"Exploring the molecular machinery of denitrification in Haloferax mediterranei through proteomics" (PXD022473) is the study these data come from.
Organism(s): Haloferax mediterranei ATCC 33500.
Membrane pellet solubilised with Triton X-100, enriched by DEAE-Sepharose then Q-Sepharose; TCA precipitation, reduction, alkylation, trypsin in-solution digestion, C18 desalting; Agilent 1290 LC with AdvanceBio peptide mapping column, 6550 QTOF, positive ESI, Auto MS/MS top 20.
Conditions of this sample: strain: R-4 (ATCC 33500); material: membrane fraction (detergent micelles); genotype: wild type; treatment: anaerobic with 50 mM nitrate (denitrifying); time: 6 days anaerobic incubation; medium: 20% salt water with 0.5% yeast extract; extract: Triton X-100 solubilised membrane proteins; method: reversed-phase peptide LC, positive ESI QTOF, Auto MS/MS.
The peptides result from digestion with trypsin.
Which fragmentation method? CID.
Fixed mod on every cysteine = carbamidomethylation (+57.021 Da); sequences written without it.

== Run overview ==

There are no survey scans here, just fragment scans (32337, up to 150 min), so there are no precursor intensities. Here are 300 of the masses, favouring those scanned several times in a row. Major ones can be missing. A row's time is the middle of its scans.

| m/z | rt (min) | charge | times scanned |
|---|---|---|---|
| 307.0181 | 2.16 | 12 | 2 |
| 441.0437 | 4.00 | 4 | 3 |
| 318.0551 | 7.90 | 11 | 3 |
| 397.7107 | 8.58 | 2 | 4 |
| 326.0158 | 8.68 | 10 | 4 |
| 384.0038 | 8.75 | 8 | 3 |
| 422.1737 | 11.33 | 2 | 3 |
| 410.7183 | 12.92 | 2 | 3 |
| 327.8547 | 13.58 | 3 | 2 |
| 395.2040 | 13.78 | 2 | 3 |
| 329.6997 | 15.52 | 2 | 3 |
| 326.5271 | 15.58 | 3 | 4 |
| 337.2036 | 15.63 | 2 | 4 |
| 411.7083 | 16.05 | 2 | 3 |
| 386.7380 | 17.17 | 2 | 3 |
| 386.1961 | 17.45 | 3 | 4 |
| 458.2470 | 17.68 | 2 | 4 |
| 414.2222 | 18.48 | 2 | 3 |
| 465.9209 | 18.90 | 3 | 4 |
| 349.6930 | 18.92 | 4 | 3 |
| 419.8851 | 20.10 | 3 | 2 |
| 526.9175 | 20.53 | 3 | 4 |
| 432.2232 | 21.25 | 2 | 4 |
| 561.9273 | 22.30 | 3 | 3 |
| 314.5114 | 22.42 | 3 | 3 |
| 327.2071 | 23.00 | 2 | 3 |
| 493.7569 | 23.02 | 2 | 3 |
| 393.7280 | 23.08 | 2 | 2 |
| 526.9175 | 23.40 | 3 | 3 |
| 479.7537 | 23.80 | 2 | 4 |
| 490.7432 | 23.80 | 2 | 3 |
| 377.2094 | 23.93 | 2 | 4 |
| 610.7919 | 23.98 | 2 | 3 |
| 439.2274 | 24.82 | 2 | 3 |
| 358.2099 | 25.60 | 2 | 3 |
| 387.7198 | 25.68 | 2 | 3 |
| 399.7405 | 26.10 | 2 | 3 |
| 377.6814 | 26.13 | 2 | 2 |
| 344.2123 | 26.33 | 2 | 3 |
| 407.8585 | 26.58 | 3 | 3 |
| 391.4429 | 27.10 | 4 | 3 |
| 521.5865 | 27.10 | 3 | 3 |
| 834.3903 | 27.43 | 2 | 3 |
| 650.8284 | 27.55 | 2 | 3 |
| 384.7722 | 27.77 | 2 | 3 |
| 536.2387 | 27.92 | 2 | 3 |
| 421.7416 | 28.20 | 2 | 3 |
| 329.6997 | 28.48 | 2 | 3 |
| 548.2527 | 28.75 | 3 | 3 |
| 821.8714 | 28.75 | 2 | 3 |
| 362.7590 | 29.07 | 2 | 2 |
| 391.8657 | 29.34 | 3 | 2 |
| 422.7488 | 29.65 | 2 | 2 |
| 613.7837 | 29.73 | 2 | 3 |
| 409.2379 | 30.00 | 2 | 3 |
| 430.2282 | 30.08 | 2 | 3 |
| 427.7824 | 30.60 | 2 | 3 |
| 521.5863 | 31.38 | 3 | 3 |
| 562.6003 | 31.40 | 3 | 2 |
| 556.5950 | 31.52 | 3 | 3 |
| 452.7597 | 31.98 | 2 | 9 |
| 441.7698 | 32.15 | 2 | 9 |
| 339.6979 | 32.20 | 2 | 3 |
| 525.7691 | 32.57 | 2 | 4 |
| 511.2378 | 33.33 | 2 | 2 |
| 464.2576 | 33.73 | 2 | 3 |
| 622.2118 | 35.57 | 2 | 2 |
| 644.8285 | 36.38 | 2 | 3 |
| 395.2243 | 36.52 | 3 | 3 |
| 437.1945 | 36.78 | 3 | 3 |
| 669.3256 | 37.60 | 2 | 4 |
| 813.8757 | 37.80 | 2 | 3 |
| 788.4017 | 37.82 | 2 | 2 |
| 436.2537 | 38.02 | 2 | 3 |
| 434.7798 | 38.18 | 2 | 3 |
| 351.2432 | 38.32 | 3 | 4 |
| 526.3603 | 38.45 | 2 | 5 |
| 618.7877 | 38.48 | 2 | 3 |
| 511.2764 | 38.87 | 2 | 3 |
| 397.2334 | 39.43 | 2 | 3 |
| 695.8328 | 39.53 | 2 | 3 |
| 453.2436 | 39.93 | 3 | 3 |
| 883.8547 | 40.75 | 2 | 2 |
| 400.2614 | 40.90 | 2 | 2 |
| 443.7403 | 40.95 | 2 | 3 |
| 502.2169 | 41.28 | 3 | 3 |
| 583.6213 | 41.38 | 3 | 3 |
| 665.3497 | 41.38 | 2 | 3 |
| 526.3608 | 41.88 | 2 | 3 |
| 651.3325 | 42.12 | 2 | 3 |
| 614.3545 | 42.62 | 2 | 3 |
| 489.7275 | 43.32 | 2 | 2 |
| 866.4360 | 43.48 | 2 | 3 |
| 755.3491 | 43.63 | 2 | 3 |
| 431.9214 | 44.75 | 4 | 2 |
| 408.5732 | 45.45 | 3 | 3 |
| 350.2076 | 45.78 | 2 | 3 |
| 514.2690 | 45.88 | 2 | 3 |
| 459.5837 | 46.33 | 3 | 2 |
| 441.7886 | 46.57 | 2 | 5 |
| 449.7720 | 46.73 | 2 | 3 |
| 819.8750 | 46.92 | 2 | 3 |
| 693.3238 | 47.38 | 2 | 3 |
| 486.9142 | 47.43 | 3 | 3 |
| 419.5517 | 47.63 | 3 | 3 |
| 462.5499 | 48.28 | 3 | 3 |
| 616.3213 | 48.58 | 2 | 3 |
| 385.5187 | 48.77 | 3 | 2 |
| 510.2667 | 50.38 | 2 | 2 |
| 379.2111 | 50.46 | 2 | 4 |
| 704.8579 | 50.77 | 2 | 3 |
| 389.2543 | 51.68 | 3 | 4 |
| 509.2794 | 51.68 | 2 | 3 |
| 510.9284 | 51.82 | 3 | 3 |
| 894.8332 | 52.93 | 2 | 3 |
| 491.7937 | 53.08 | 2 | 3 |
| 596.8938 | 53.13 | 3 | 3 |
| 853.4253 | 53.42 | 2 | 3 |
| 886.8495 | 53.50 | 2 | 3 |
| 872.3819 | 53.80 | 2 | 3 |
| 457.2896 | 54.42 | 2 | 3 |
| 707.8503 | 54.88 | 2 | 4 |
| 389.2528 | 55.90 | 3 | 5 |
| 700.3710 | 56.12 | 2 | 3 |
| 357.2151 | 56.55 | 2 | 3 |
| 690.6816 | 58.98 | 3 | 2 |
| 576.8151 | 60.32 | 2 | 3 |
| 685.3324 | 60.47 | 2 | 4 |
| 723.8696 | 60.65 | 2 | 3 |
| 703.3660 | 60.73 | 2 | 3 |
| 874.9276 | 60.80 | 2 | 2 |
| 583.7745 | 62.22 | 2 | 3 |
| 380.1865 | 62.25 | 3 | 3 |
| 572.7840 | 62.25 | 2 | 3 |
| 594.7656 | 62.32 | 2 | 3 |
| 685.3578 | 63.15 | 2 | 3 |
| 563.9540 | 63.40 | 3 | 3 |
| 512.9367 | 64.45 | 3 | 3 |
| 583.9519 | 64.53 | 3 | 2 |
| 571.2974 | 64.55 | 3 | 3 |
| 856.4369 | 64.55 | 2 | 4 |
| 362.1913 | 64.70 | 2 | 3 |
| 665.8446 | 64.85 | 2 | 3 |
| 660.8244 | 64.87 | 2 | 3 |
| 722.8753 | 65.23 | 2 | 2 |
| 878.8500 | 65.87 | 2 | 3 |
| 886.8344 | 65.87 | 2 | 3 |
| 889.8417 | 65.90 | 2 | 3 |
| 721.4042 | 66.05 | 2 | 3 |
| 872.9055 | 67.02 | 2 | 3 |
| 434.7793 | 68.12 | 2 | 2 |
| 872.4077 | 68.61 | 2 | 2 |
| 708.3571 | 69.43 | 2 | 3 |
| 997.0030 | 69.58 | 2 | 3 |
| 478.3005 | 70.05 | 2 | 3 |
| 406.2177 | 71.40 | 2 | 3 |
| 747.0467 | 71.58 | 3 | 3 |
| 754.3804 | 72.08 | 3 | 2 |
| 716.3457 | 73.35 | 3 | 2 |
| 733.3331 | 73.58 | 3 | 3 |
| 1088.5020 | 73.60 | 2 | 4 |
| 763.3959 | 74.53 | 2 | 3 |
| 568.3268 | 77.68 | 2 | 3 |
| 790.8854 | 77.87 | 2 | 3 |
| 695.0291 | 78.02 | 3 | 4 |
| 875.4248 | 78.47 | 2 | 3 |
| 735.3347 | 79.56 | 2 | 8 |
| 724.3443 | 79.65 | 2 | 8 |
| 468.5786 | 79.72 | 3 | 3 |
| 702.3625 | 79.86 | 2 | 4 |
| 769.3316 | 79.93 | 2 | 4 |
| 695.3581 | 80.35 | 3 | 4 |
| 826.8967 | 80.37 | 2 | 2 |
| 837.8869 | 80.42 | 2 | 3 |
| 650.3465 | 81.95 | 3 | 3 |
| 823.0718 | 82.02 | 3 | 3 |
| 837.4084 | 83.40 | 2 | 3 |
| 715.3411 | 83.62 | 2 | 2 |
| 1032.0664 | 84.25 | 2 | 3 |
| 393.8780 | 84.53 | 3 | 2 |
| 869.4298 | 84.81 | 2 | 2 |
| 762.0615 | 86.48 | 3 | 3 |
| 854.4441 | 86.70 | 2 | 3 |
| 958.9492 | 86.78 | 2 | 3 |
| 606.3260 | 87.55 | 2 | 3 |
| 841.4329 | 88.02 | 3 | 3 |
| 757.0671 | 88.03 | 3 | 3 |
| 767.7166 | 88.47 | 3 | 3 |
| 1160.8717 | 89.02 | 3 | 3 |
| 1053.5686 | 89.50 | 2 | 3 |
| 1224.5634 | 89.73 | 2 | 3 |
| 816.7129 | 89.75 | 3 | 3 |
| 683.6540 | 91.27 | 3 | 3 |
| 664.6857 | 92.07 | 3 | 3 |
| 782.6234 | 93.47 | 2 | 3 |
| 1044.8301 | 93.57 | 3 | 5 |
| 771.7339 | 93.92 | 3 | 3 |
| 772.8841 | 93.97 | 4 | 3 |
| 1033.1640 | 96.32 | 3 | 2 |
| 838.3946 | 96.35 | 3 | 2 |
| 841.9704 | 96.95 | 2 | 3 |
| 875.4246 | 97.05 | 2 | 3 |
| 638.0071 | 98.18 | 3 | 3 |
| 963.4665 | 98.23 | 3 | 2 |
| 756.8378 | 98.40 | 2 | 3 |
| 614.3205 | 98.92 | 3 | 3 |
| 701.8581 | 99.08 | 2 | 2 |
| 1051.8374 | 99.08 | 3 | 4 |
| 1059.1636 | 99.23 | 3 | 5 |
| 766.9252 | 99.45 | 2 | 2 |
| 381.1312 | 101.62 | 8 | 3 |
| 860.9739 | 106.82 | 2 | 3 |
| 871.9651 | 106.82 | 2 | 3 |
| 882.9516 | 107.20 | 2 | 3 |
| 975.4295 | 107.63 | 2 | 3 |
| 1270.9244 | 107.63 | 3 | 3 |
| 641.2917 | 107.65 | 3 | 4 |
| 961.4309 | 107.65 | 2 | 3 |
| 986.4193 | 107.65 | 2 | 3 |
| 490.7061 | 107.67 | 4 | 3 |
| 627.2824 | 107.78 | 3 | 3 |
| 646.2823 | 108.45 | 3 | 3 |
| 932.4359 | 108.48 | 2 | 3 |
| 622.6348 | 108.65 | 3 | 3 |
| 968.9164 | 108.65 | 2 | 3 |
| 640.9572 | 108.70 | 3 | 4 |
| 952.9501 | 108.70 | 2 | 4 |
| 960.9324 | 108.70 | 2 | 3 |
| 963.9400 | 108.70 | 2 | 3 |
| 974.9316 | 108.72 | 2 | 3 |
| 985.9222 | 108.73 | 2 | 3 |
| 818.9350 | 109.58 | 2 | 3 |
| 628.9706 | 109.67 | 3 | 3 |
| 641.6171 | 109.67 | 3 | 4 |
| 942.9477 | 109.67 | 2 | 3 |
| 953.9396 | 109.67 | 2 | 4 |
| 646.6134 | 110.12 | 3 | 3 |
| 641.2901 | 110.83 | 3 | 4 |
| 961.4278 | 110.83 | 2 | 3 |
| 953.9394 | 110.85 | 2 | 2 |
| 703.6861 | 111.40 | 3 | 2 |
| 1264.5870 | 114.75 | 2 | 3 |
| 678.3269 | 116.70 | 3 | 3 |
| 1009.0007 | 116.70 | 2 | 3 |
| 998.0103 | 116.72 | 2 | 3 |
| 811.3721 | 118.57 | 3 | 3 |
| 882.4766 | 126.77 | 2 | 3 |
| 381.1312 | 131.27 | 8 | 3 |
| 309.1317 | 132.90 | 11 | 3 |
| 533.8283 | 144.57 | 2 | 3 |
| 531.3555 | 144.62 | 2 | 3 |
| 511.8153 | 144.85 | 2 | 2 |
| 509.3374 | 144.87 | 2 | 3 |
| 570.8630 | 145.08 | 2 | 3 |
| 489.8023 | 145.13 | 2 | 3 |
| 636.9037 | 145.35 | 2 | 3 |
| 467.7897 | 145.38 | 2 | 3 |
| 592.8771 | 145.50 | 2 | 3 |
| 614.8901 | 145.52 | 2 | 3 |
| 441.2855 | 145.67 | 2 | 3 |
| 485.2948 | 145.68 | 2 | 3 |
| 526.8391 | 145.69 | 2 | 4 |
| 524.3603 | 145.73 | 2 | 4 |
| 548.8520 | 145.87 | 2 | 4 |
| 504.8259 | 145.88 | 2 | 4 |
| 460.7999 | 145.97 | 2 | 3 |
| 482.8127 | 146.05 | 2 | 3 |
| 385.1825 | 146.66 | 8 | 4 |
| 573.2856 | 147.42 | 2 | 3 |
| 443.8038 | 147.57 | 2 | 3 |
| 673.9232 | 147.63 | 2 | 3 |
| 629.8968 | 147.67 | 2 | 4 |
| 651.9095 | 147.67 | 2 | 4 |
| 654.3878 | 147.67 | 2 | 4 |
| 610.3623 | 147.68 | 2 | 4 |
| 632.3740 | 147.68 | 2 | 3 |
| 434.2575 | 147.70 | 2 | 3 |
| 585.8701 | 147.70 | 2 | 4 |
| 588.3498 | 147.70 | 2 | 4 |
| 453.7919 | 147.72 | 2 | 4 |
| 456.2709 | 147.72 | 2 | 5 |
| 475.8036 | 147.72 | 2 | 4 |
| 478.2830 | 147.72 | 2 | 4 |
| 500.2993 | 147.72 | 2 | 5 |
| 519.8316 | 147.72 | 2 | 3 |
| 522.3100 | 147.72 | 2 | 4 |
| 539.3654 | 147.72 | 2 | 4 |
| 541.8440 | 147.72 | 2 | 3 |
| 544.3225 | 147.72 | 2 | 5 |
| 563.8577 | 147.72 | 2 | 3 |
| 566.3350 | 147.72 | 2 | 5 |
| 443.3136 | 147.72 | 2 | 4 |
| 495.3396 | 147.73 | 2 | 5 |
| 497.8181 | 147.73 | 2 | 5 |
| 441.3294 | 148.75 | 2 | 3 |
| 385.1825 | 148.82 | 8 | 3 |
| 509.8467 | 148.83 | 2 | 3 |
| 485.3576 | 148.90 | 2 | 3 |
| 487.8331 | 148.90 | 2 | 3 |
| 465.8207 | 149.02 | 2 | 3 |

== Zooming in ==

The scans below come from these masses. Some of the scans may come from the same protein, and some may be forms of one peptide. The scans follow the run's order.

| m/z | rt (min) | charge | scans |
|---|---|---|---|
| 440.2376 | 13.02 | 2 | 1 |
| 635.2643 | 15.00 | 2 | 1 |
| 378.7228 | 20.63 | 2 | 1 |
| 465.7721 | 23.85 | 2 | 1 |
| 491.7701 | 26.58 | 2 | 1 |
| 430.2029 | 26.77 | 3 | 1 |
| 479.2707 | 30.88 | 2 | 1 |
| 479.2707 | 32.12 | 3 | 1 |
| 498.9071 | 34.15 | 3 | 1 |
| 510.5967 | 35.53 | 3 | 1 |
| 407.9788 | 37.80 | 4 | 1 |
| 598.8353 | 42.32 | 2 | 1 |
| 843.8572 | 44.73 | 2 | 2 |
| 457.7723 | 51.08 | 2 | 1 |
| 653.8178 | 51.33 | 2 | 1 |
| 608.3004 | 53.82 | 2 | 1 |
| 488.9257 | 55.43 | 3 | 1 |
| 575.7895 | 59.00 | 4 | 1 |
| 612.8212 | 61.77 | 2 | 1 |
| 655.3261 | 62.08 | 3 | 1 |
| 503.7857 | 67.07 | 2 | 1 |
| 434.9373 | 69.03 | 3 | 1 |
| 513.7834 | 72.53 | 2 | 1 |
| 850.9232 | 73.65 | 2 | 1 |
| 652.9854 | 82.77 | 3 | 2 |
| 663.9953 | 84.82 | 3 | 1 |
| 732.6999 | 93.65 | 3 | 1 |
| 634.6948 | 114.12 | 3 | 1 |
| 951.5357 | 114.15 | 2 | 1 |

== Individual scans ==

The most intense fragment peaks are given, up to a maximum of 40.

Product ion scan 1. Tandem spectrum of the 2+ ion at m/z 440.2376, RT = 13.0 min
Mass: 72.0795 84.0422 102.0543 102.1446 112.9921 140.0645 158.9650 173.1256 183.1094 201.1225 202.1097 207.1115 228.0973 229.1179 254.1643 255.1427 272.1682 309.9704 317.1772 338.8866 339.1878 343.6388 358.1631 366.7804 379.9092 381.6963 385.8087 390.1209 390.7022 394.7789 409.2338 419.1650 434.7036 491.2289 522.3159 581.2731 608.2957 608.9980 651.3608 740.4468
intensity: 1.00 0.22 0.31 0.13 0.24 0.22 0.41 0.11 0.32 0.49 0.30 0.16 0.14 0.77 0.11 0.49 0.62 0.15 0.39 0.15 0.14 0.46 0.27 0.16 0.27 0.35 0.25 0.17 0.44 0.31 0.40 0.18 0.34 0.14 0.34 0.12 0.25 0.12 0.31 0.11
Interpreted peaks:
- y2, 272.1682
- y3, 409.2338
- y4, 522.3159
- y5, 651.3608
- y6 2+, 390.7022
- b2, 229.1179
- b3, 358.1631
- b5, 608.2957
- y2-NH3, 255.1427
- y5-H2O 2+, 317.1772
- y6-H2O 2+, 381.6963
- a2, 201.1225
- immonium V, 72.0795
- immonium E, 102.0543
ID: VEEIHPR (very strong, 99%)

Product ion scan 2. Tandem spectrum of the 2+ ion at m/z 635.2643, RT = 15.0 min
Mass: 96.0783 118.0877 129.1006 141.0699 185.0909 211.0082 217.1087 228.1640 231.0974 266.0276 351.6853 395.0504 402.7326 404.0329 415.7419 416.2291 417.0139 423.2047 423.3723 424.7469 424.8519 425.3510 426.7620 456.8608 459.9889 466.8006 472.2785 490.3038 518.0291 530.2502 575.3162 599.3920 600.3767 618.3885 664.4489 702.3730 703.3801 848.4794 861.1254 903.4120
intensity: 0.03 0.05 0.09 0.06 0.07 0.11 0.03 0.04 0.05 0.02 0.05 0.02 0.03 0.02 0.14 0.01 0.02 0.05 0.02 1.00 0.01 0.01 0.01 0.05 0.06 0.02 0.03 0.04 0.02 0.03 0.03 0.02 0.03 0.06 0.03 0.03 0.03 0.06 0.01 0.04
Interpreted peaks: none
ID: not identified

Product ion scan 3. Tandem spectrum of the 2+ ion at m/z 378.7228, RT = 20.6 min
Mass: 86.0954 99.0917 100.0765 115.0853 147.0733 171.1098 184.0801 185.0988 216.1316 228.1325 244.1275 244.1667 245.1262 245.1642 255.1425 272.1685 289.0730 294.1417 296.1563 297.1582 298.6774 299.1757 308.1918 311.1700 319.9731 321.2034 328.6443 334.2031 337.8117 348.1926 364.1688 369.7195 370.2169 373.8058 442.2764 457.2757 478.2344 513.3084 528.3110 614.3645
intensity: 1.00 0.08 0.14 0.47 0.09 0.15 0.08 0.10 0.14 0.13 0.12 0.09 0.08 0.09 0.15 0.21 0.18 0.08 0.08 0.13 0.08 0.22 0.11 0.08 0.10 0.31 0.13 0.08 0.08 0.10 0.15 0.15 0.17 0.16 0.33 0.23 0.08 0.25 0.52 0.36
Interpreted peaks:
- y2, 272.1685
- y4, 442.2764
- y5, 513.3084
- y6, 614.3645
- b3, 244.1275
- y2-NH3, 255.1425
- y6-H2O 2+, 298.6774
- y6-NH3 2+, 299.1757
- y7-H2O 2+, 334.2031
- b4-H2O, 297.1582
- a2, 115.0853
- a3, 216.1316
- p-H2O 2+, 369.7195
- internal GI, 171.1098
- immonium L/I, 86.0954
ID: AATAGIPR (moderate, 65%)

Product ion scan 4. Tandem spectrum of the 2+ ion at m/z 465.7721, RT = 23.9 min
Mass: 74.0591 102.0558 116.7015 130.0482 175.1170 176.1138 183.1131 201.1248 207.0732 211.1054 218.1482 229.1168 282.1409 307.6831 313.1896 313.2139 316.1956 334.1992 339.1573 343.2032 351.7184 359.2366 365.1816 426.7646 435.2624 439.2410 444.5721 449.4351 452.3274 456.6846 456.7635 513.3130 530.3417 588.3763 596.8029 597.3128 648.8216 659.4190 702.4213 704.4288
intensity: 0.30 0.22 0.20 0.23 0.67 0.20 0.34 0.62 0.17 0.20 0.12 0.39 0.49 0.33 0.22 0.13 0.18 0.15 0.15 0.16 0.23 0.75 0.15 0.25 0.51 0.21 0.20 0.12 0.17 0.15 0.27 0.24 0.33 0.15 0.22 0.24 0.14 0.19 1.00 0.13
Interpreted peaks:
- y1, 175.1170
- y3, 359.2366
- y4, 530.3417
- y5 2+, 316.1956
- y6, 702.4213
- y6 2+, 351.7184
- b2, 229.1168
- y4-NH3, 513.3130
- y5-NH3 2+, 307.6831
- y6-NH3 2+, 343.2032
- b2-H2O, 211.1054
- b3-H2O, 282.1409
- a1, 102.0558
- a2, 201.1248
- p-H2O 2+, 456.7635
- immonium T, 74.0591
ID: EVATK[+43.0058]AIR (strong, 90%)

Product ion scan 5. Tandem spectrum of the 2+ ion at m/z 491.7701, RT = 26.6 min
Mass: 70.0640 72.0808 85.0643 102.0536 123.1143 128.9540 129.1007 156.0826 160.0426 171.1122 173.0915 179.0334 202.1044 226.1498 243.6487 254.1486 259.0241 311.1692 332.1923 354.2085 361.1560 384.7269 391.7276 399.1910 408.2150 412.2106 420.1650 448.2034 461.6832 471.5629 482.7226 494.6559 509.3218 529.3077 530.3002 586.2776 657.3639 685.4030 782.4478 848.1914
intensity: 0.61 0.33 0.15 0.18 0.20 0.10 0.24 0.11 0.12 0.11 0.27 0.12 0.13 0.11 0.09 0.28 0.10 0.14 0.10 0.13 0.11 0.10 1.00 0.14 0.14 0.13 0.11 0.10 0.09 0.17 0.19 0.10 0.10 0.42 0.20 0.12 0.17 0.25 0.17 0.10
Interpreted peaks:
- y5, 529.3077
- y7, 685.4030
- y8, 782.4478
- y8 2+, 391.7276
- y3-NH3, 354.2085
- a1, 102.0536
- a2, 173.0915
- internal PGV, 254.1486
- internal PGVG, 311.1692
- immonium P, 70.0640
- immonium V, 72.0808
ID: EAPGVGTPVR (strong, 90%)

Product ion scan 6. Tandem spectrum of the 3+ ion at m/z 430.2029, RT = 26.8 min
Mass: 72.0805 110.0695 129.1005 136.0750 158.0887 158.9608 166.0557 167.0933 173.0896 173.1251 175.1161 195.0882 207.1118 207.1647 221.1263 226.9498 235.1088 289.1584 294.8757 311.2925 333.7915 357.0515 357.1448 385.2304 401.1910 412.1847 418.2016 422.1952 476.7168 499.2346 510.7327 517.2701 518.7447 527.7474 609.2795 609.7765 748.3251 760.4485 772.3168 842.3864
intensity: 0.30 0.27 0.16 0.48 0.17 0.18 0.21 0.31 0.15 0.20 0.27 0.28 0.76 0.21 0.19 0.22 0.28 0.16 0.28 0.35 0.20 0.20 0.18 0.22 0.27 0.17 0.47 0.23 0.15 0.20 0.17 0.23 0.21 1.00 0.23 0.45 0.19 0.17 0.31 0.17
Interpreted peaks:
- y1, 175.1161
- y2, 289.1584
- y3, 418.2016
- y4, 517.2701
- y8 2+, 499.2346
- y9 2+, 527.7474
- y10 2+, 609.2795
- b2, 235.1088
- b7, 772.3168
- y1-NH3, 158.0887
- y7-H2O, 842.3864
- y7-NH3 2+, 422.1952
- y9-H2O 2+, 518.7447
- a2, 207.1118
- internal GH-CO, 167.0933
- internal GH, 195.0882
- immonium V, 72.0805
- immonium H, 110.0695
- immonium Y, 136.0750
ID: AYGHLDDVENR (very strong, 99%)

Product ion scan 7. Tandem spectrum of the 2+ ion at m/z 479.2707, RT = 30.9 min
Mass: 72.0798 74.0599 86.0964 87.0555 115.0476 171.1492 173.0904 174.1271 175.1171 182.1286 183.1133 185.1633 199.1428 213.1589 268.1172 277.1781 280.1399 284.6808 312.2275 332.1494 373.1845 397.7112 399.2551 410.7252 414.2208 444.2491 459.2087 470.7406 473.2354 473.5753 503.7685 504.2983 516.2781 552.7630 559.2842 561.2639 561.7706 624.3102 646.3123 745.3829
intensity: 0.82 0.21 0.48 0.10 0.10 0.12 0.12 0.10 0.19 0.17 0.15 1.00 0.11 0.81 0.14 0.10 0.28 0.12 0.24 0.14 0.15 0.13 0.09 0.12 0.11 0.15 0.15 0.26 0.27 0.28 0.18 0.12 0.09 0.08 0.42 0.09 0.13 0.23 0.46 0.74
Interpreted peaks:
- y1, 175.1171
- y5, 559.2842
- y5 2+, 280.1399
- y6, 646.3123
- y7, 745.3829
- b2, 213.1589
- b3, 312.2275
- b4, 399.2551
- y8-NH3 2+, 414.2208
- a2, 185.1633
- internal VV-CO, 171.1492
- internal TA, 173.0904
- internal VV, 199.1428
- immonium V, 72.0798
- immonium T, 74.0599
- immonium L/I, 86.0964
ID: LVVSPTADR (strong, 95%)

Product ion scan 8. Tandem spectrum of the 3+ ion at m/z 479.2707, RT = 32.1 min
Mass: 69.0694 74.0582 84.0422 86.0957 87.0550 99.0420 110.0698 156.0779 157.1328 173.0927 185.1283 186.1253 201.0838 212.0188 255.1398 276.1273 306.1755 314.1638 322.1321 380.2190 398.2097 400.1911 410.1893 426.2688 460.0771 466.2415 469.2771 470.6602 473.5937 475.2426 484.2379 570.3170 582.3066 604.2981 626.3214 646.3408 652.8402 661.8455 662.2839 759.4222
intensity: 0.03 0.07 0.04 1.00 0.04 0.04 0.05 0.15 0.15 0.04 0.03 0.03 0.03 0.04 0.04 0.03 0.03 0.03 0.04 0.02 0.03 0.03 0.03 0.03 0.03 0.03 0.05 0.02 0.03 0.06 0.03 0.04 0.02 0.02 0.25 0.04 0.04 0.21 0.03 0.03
Interpreted peaks: none
ID: no confident match

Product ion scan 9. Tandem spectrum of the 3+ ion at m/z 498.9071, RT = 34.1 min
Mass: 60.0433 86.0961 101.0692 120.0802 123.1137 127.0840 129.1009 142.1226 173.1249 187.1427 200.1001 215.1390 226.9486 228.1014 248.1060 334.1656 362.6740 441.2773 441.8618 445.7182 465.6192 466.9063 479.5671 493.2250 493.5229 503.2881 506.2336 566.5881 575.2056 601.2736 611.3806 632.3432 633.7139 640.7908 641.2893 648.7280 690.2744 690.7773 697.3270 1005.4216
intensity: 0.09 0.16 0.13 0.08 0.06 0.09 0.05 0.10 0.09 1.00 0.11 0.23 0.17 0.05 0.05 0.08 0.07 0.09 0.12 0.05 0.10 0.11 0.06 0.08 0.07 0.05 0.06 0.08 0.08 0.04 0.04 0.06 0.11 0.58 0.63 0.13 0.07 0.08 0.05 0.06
Interpreted peaks:
- b4, 503.2881
- y1-H2O, 129.1009
- a2, 215.1390
- immonium S, 60.0433
- immonium L/I, 86.0961
- immonium F, 120.0802
ID: ELIFDDEGHGFSK at M+1 (very weak, 35%)

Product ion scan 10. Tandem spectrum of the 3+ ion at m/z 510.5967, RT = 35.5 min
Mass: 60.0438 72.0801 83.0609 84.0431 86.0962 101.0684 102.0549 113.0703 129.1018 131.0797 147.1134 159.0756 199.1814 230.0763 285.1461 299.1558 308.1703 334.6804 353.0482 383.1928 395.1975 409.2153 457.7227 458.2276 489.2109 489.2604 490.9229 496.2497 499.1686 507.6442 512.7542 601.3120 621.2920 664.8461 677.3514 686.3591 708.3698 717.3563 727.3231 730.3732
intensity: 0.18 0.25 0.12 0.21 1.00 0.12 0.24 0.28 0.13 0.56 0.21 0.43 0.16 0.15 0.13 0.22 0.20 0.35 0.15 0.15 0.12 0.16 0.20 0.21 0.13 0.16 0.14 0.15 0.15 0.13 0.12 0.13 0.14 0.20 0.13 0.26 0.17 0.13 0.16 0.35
Interpreted peaks: none
ID: unassigned

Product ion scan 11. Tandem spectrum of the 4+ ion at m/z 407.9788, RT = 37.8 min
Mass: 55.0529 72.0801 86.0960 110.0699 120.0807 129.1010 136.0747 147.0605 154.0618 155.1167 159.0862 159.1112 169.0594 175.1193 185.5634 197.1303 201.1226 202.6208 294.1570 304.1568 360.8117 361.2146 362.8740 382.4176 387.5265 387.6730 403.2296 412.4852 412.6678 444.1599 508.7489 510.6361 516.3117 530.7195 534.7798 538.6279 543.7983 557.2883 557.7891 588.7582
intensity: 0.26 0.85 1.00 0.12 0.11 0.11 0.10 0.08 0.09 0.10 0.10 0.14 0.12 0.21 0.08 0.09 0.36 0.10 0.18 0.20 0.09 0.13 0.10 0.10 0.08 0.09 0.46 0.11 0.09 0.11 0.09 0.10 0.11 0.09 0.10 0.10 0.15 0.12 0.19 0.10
Interpreted peaks:
- y1, 175.1193
- y2, 304.1568
- y3, 403.2296
- y4, 516.3117
- b10 2+, 557.2883
- a2, 159.1112
- immonium V, 72.0801
- immonium L/I, 86.0960
- immonium H, 110.0699
ID: VSGLHHPK[+43.0058]DVIVER (very weak, 20%) / [+43.0058]-VSGLHHPKDVIVER (very weak, 15%)
Positional isomers that this scan does not fully resolve.

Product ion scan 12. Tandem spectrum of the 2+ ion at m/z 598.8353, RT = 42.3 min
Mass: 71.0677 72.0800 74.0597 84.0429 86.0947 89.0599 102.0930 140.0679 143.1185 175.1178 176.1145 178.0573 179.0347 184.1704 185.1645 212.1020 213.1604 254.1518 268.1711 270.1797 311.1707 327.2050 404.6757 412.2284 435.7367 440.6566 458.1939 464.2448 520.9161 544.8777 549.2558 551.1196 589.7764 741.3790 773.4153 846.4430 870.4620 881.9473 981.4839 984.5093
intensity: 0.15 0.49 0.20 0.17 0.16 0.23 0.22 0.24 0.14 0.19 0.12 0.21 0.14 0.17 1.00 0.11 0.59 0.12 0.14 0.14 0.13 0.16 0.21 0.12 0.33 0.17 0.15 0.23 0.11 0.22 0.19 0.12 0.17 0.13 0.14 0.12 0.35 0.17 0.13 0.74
Interpreted peaks:
- y1, 175.1178
- y7, 773.4153
- y8, 870.4620
- y8 2+, 435.7367
- y9 2+, 464.2448
- y10, 984.5093
- b2, 213.1604
- b3, 270.1797
- b4, 327.2050
- a2, 185.1645
- internal GGP, 212.1020
- immonium V, 72.0800
- immonium T, 74.0597
- immonium E-H2O, 84.0429
- immonium L/I, 86.0947
ID: VIGGPPSAIETR (strong, 90%)

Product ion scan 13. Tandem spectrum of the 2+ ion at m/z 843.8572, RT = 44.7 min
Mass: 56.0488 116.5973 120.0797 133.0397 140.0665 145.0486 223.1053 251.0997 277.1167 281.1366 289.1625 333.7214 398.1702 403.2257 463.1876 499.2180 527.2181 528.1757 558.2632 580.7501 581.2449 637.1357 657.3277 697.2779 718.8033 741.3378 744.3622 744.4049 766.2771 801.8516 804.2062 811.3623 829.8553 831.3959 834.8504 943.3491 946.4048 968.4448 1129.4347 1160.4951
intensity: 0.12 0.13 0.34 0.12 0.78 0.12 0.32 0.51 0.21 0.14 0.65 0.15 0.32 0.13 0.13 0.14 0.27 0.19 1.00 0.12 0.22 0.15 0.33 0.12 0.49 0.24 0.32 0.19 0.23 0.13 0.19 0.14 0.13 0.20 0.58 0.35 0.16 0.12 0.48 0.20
Interpreted peaks: none
ID: unknown

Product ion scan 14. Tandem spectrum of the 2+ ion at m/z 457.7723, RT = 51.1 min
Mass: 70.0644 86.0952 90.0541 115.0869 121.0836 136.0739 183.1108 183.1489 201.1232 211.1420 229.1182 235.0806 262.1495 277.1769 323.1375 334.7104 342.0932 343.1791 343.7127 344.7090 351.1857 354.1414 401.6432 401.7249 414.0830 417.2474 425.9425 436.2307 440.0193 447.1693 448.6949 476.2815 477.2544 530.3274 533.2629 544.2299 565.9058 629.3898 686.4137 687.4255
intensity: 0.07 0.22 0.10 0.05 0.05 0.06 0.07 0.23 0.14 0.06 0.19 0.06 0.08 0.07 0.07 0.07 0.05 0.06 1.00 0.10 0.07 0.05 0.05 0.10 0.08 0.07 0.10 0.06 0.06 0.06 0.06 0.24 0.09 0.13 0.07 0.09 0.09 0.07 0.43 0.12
Interpreted peaks:
- y2, 262.1495
- y4, 476.2815
- y6, 686.4137
- y6 2+, 343.7127
- b2, 229.1182
- y6-H2O 2+, 334.7104
- a2, 201.1232
- internal PL-CO, 183.1489
- internal PL, 211.1420
- immonium P, 70.0644
- immonium L/I, 86.0952
ID: LDPLTISR (moderate, 75%)

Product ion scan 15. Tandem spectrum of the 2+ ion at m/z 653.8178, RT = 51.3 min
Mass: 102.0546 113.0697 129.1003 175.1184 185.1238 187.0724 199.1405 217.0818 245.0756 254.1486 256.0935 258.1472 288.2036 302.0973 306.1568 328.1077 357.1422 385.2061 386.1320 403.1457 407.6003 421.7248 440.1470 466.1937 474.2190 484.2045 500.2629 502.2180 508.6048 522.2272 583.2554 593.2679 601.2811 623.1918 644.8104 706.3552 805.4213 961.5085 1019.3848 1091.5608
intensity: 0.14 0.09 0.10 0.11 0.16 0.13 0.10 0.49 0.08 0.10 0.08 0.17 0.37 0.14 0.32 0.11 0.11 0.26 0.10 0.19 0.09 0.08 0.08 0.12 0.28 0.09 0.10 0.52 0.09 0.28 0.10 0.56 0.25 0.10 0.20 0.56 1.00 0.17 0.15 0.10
Interpreted peaks:
- y1, 175.1184
- y2, 306.1568
- y4, 522.2272
- y5, 593.2679
- y6, 706.3552
- y7, 805.4213
- y9, 961.5085
- b2, 217.0818
- b4, 403.1457
- b5, 502.2180
- b6, 601.2811
- b3-H2O, 328.1077
- b5-H2O, 484.2045
- a5, 474.2190
- p-H2O 2+, 644.8104
- internal EG, 187.0724
- internal DE, 245.0756
- internal DEG, 302.0973
- internal EGVV, 385.2061
- immonium E, 102.0546
ID: TDEGVVLATDMR (very strong, 99%)

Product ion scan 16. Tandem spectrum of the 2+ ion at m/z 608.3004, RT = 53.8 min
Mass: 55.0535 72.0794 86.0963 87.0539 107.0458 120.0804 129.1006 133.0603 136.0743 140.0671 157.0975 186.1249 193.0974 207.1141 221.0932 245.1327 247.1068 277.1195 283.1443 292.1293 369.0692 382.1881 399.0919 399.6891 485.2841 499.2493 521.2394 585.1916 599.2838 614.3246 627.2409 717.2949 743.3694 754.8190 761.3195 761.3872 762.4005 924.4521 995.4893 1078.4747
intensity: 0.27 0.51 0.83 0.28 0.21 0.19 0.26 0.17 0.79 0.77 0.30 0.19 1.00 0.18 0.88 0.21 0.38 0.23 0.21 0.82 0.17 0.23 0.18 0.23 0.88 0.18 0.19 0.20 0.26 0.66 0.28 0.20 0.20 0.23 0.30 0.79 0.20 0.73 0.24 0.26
Interpreted peaks:
- y4, 485.2841
- y5, 614.3246
- y6, 761.3872
- y7, 924.4521
- y8, 995.4893
- b2, 221.0932
- b3, 292.1293
- y6-H2O, 743.3694
- a2, 193.0974
- p-H2O 2+, 599.2838
- internal FE, 277.1195
- immonium V, 72.0794
- immonium N, 87.0539
- immonium F, 120.0804
- immonium Y, 136.0743
ID: GYAYFEPNVR (strong, 90%)

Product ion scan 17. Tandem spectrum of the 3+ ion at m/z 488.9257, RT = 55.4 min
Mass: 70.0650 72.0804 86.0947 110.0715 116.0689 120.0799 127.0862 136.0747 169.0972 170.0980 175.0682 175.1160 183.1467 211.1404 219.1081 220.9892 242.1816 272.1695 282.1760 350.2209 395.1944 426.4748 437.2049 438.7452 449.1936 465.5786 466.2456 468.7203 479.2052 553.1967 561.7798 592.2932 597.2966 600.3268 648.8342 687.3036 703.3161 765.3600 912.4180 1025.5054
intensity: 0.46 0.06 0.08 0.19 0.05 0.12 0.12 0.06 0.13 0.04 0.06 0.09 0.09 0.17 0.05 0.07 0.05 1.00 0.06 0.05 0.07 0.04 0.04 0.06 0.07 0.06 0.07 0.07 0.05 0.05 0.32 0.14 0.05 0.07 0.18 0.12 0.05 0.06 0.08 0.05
Interpreted peaks:
- y1, 175.1160
- y2, 272.1695
- y6, 687.3036
- y10 2+, 592.2932
- y10 3+, 395.1944
- y11 2+, 648.8342
- b2, 169.0972
- b3, 282.1760
- b11 2+, 597.2966
- internal PL-CO, 183.1467
- internal PL, 211.1404
- immonium P, 70.0650
- immonium V, 72.0804
- immonium L/I, 86.0947
- immonium H, 110.0715
- immonium F, 120.0799
ID: APLFVLHGENDPR (strong, 90%)

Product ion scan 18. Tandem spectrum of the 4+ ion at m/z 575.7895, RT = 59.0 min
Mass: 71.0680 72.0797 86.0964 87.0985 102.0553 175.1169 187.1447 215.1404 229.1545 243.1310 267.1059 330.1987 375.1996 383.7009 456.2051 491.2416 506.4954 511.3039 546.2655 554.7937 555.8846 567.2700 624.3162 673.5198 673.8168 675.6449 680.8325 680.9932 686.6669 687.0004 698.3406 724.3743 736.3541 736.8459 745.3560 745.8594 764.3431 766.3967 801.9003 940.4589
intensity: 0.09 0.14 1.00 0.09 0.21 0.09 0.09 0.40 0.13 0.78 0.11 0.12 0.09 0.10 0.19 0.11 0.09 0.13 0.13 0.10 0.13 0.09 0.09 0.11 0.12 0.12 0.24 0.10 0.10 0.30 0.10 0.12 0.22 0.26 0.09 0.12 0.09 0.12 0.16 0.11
Interpreted peaks: none
ID: no confident match

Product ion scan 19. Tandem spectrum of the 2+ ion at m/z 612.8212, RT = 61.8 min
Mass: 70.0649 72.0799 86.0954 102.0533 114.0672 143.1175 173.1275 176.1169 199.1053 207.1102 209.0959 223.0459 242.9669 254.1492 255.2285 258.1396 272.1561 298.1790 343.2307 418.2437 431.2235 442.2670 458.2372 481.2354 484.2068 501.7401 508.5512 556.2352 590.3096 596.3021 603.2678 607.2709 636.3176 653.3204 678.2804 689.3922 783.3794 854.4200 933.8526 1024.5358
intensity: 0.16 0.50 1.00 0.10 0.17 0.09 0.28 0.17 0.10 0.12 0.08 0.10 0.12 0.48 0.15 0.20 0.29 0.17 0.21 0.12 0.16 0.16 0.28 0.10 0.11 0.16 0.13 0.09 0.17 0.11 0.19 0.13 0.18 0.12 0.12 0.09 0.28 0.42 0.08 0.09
Interpreted peaks:
- y6, 783.3794
- b3, 272.1561
- b5, 442.2670
- b3-H2O, 254.1492
- a2, 143.1175
- immonium L/I, 86.0954
ID: IGTGLCYNKAK (weak, 60%)

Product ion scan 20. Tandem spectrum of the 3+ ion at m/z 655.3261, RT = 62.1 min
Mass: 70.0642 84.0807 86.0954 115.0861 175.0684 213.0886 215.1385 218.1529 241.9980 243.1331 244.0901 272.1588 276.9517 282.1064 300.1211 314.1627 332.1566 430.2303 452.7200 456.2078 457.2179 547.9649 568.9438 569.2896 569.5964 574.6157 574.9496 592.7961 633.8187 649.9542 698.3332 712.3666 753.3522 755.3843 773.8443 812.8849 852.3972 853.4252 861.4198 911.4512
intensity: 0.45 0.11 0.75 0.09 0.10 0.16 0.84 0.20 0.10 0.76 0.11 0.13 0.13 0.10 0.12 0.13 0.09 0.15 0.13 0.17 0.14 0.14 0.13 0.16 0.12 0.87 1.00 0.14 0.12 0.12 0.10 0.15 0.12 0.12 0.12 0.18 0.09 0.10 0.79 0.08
Interpreted peaks:
- y2, 218.1529
- y4, 430.2303
- y11 2+, 633.8187
- y14 2+, 755.3843
- y15 2+, 812.8849
- y16 2+, 861.4198
- y16 3+, 574.6157
- b2, 243.1331
- b7, 698.3332
- a2, 215.1385
- internal PD, 213.0886
- internal EN, 244.0901
- internal PDS-H2O, 282.1064
- internal PDS, 300.1211
- internal PDSGV, 456.2078
- internal PDSGVI, 569.2896
- immonium P, 70.0642
- immonium K-NH3, 84.0807
- immonium L/I, 86.0954
- y16 3+ 13C, 574.9496
ID: LEPDSGVIENLTEHPDAK (strong, 90%)

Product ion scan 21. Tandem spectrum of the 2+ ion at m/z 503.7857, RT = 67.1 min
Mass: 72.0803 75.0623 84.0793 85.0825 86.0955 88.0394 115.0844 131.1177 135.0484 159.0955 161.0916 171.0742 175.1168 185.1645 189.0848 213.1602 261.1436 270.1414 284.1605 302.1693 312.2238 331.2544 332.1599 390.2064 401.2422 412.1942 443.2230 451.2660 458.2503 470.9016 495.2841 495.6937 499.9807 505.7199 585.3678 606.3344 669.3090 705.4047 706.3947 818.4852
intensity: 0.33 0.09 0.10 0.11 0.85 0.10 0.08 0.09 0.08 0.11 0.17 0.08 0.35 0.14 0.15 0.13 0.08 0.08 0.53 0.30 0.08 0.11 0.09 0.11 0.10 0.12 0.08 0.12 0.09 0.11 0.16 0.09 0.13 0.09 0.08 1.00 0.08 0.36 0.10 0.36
Interpreted peaks:
- y1, 175.1168
- y5, 606.3344
- y6, 705.4047
- y7, 818.4852
- b2, 189.0848
- b3, 302.1693
- b4, 401.2422
- y8-H2O 2+, 451.2660
- b2-H2O, 171.0742
- b3-H2O, 284.1605
- a2, 161.0916
- p-NH3 2+, 495.2841
- internal LV-CO, 185.1645
- internal LV, 213.1602
- immonium V, 72.0803
- immonium L/I, 86.0955
ID: STLVGNFLR (strong, 95%)

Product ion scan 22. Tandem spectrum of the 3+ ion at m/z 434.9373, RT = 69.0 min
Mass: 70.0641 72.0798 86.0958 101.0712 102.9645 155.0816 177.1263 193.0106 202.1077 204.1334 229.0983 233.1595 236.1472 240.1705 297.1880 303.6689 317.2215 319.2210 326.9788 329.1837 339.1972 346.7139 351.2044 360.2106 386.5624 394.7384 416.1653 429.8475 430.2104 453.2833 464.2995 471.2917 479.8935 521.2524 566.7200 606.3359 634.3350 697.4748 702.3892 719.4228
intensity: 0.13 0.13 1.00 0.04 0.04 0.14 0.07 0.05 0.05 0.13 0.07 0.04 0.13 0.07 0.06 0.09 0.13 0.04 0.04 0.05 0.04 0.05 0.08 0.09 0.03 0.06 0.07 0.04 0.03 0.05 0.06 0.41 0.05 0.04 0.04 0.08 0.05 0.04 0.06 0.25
Interpreted peaks:
- y2, 204.1334
- y3, 317.2215
- y5, 471.2917
- y5 2+, 236.1472
- b5, 606.3359
- b5 2+, 303.6689
- b6, 719.4228
- b6 2+, 360.2106
- b6-NH3, 702.3892
- b6-H2O 2+, 351.2044
- internal PG, 155.0816
- immonium P, 70.0641
- immonium L/I, 86.0958
- immonium Q, 101.0712
ID: LHQLNLLPGIGK (strong, 90%)

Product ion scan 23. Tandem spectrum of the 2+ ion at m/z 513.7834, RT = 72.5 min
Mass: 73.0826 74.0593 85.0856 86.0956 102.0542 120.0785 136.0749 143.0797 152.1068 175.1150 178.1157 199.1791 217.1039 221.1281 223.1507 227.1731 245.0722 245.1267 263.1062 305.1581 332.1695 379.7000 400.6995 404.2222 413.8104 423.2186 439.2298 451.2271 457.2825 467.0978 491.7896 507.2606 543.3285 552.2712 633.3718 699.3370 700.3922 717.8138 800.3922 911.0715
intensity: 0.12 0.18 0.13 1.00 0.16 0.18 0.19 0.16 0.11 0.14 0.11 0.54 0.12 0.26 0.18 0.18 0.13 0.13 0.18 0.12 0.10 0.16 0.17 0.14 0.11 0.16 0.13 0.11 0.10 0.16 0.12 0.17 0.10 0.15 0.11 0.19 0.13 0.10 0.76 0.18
Interpreted peaks:
- y1, 175.1150
- y3, 451.2271
- y4, 552.2712
- y5, 699.3370
- y6, 800.3922
- y6 2+, 400.6995
- b2, 227.1731
- b4-H2O, 457.2825
- a2, 199.1791
- immonium T, 74.0593
- immonium L/I, 86.0956
- immonium E, 102.0542
- immonium F, 120.0785
ID: ILTFTFER (very strong, 99%)

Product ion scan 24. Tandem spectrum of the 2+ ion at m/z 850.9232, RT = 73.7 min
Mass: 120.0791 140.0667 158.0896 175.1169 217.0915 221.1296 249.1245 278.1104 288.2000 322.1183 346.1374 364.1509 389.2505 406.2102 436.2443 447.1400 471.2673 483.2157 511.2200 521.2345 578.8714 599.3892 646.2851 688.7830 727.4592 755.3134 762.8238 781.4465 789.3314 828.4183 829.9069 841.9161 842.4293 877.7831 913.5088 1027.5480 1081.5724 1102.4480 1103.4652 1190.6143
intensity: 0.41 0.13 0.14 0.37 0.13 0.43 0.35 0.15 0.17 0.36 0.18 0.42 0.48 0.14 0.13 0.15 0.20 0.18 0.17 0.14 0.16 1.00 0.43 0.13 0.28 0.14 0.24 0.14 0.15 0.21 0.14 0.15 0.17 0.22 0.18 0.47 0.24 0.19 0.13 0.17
Interpreted peaks:
- y1, 175.1169
- y2, 288.2000
- y3, 389.2505
- y5, 599.3892
- y6, 727.4592
- y8, 913.5088
- y9, 1027.5480
- y10, 1190.6143
- b2, 249.1245
- b3, 364.1509
- b4, 511.2200
- b9, 1102.4480
- y1-NH3, 158.0896
- y7-NH3, 781.4465
- b3-H2O, 346.1374
- a2, 221.1296
- p-H2O 2+, 841.9161
- immonium F, 120.0791
ID: FTDFYNDAQPITLR (very strong, 99%)

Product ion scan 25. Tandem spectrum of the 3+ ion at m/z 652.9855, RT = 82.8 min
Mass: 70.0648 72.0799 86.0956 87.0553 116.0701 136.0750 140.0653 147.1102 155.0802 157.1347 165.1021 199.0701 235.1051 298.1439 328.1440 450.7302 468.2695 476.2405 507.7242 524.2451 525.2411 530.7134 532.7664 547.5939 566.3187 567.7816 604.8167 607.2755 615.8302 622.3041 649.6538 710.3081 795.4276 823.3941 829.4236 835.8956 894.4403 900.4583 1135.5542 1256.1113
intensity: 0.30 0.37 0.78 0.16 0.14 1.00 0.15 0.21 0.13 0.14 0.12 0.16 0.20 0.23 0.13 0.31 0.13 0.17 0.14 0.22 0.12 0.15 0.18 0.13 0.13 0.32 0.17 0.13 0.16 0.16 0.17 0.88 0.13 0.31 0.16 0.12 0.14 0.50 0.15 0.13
Interpreted peaks:
- y4, 524.2451
- y6, 710.3081
- y7, 823.3941
- y8, 894.4403
- b7, 829.4236
- b8, 900.4583
- b8 2+, 450.7302
- b10 2+, 567.7816
- internal AY, 235.1051
- immonium P, 70.0648
- immonium L/I, 86.0956
- immonium Y, 136.0750
ID: RFDAEPIAYALGESDFR (strong, 90%)

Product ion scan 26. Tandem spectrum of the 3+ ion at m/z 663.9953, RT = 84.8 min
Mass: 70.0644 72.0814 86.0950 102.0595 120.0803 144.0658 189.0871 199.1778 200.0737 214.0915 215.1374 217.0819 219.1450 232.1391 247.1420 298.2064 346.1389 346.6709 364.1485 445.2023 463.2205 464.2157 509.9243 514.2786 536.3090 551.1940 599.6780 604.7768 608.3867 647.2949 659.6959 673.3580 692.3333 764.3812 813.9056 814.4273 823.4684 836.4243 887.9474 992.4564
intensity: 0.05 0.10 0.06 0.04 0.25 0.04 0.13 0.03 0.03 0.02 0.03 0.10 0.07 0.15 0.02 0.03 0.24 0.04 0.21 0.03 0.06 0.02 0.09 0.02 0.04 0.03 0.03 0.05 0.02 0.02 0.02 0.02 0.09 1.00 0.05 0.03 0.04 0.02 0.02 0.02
Interpreted peaks:
- y2, 232.1391
- y6, 692.3333
- y6 2+, 346.6709
- y8, 992.4564
- y13 2+, 764.3812
- y14 2+, 813.9056
- b2, 217.0819
- b3, 364.1485
- b4, 463.2205
- b3-H2O, 346.1389
- b4-H2O, 445.2023
- a2, 189.0871
- internal FV, 247.1420
- internal PPELV, 536.3090
- immonium P, 70.0644
- immonium V, 72.0814
- immonium L/I, 86.0950
- immonium F, 120.0803
ID: DTFVPPELVHYPTFDGR (strong, 90%)

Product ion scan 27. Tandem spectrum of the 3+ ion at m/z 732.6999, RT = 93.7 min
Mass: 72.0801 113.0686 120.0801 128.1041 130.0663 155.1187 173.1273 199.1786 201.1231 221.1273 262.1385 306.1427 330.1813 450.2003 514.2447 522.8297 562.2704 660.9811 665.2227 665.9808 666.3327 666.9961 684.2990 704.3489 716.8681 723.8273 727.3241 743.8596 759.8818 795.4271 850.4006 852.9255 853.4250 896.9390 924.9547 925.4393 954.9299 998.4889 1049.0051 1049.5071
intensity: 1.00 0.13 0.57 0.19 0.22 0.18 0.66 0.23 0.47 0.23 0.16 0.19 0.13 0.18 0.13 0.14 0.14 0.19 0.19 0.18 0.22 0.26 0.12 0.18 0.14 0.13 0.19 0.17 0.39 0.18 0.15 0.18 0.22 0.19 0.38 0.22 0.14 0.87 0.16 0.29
Interpreted peaks:
- y2, 262.1385
- y4, 450.2003
- y13 2+, 759.8818
- y14 2+, 852.9255
- y16 2+, 924.9547
- y17 2+, 998.4889
- y18 2+, 1049.0051
- b2, 201.1231
- b13 2+, 743.8596
- b3-H2O, 330.1813
- a2, 173.1273
- internal TFG, 306.1427
- immonium V, 72.0801
- immonium F, 120.0801
- y14 2+ 13C, 853.4250
- y18 2+ 13C, 1049.5071
ID: VTFGSWSPERPELIFGMDK (strong, 90%)

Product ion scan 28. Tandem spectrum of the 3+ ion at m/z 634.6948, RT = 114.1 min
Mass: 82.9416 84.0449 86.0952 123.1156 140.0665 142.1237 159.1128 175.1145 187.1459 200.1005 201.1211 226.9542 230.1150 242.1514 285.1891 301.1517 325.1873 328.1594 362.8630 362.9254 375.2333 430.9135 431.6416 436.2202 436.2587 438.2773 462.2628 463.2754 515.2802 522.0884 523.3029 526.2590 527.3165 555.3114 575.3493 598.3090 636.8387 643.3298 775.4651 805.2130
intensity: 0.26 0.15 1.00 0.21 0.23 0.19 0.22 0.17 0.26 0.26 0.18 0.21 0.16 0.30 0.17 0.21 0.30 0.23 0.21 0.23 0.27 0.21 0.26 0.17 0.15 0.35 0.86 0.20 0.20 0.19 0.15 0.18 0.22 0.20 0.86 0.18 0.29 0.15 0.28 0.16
Interpreted peaks:
- y3, 375.2333
- y4, 462.2628
- y5, 575.3493
- y7, 775.4651
- y10 2+, 523.3029
- b3, 242.1514
- b6, 527.3165
- b4-H2O, 325.1873
- internal AQ, 200.1005
- internal SL, 201.1211
- internal SAA, 230.1150
- immonium Q-NH3, 84.0449
- immonium L/I, 86.0952
ID: GALTIAGSVSAAQSLISSLR (strong, 90%)

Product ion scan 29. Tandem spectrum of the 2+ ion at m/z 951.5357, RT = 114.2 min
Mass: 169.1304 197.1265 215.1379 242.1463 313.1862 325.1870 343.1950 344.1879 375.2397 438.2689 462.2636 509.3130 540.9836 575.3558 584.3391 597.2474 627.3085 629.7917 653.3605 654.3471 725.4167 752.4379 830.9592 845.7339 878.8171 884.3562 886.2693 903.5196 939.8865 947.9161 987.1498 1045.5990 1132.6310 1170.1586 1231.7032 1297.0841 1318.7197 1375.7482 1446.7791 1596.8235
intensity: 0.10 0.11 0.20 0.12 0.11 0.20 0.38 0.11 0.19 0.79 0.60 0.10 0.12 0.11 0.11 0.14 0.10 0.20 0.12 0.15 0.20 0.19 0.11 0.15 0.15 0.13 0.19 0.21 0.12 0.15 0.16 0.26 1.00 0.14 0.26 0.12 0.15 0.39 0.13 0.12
Same neutral mass as scan 28, in a different charge state and at about the same time. The peaks in common include scan 28's b3, y3, y4 and y5.
Interpreted peaks:
- y3, 375.2397
- y4, 462.2636
- y5, 575.3558
- y8, 903.5196
- y10, 1045.5990
- y11, 1132.6310
- y12, 1231.7032
- y13, 1318.7197
- y14, 1375.7482
- y15, 1446.7791
- y17 2+, 830.9592
- b3, 242.1463
- b4, 343.1950
- b7, 584.3391
- b4-H2O, 325.1870
- b5-H2O, 438.2689
- b6-H2O, 509.3130
- b8-H2O, 653.3605
- b9-H2O, 752.4379
- b18-H2O, 1596.8235
- internal LT-H2O, 197.1265
- internal LT, 215.1379
ID: GALTIAGSVSAAQSLISSLR (very strong, 99%)

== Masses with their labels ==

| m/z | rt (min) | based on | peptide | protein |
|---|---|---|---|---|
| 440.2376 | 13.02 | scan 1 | VEEIHPR | psmB |
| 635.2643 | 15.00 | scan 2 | not assigned | - |
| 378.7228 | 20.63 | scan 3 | AATAGIPR (uncertain) | dap2, if the peptide is right |
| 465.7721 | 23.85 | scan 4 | EVATK[+43.0058]AIR | psmB |
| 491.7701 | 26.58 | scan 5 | EAPGVGTPVR | speB |
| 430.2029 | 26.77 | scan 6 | AYGHLDDVENR | dap2 |
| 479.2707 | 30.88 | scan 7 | LVVSPTADR | Adenosine deaminase (I3R875) |
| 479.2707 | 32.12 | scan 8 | not assigned | - |
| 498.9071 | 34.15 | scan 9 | ELIFDDEGHGFSK at M+1 (only a guess) | dap2, if the peptide is right |
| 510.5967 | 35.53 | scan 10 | not assigned | - |
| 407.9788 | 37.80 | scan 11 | VSGLHHPK[+43.0058]DVIVER (only a guess) | Adenosine deaminase (I3R875), if the peptide is right |
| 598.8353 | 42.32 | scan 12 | VIGGPPSAIETR | rqcH |
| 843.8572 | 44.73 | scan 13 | not assigned | - |
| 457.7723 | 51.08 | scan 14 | LDPLTISR (uncertain) | rqcH, if the peptide is right |
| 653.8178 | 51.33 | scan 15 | TDEGVVLATDMR | psmB |
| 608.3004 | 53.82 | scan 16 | GYAYFEPNVR | dap2 |
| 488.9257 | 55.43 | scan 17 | APLFVLHGENDPR | dap2 |
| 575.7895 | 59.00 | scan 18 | not assigned | - |
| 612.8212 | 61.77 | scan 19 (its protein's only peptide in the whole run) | IGTGLCYNKAK (uncertain) | Uncharacterized protein (I3R329), if the peptide is right (rests on one peptide) |
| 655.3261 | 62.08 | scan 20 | LEPDSGVIENLTEHPDAK | dap2 |
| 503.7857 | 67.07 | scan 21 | STLVGNFLR | psmB |
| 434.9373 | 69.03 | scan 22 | LHQLNLLPGIGK | Adenosine deaminase (I3R875) |
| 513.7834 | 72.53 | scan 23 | ILTFTFER | rqcH |
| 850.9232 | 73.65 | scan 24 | FTDFYNDAQPITLR | Adenosine deaminase (I3R875) |
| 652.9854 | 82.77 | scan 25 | RFDAEPIAYALGESDFR | Adenosine deaminase (I3R875) |
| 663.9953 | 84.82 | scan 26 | DTFVPPELVHYPTFDGR | dap2 |
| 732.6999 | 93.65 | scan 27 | VTFGSWSPERPELIFGMDK | dap2 |
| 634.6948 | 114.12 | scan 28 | GALTIAGSVSAAQSLISSLR | psmB |
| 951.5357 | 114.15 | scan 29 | GALTIAGSVSAAQSLISSLR | psmB |

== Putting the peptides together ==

- Scans 1, 4, 15, 21, 28 and 29: 5 peptides of Proteasome subunit beta (psmB, I3R519). These scans cover residues 57-68, 83-109, 129-137 and 201-208 of its 245 residues.
- Scans 6, 16, 17, 20, 26 and 27: 6 peptides of Dipeptidyl aminopeptidase/acylaminoacyl peptidase (dap2, I3R2R2). These scans cover residues 59-77, 88-105, 344-360, 406-415, 423-433 and 536-548 of its 606 residues. Scans 3 and 9 may belong here too.
- Scans 7, 22, 24 and 25: 4 peptides of Adenosine deaminase (HFX_2758, I3R875). These scans cover residues 33-49, 67-75 and 112-137 of its 196 residues. Scan 11 may belong here too.
- Scans 12 and 23: 2 peptides of Archaeal Rqc2 homolog aRqcH (rqcH, I3R8I7). These scans cover residues 104-111 and 632-643 of its 701 residues. Scan 14 may belong here too.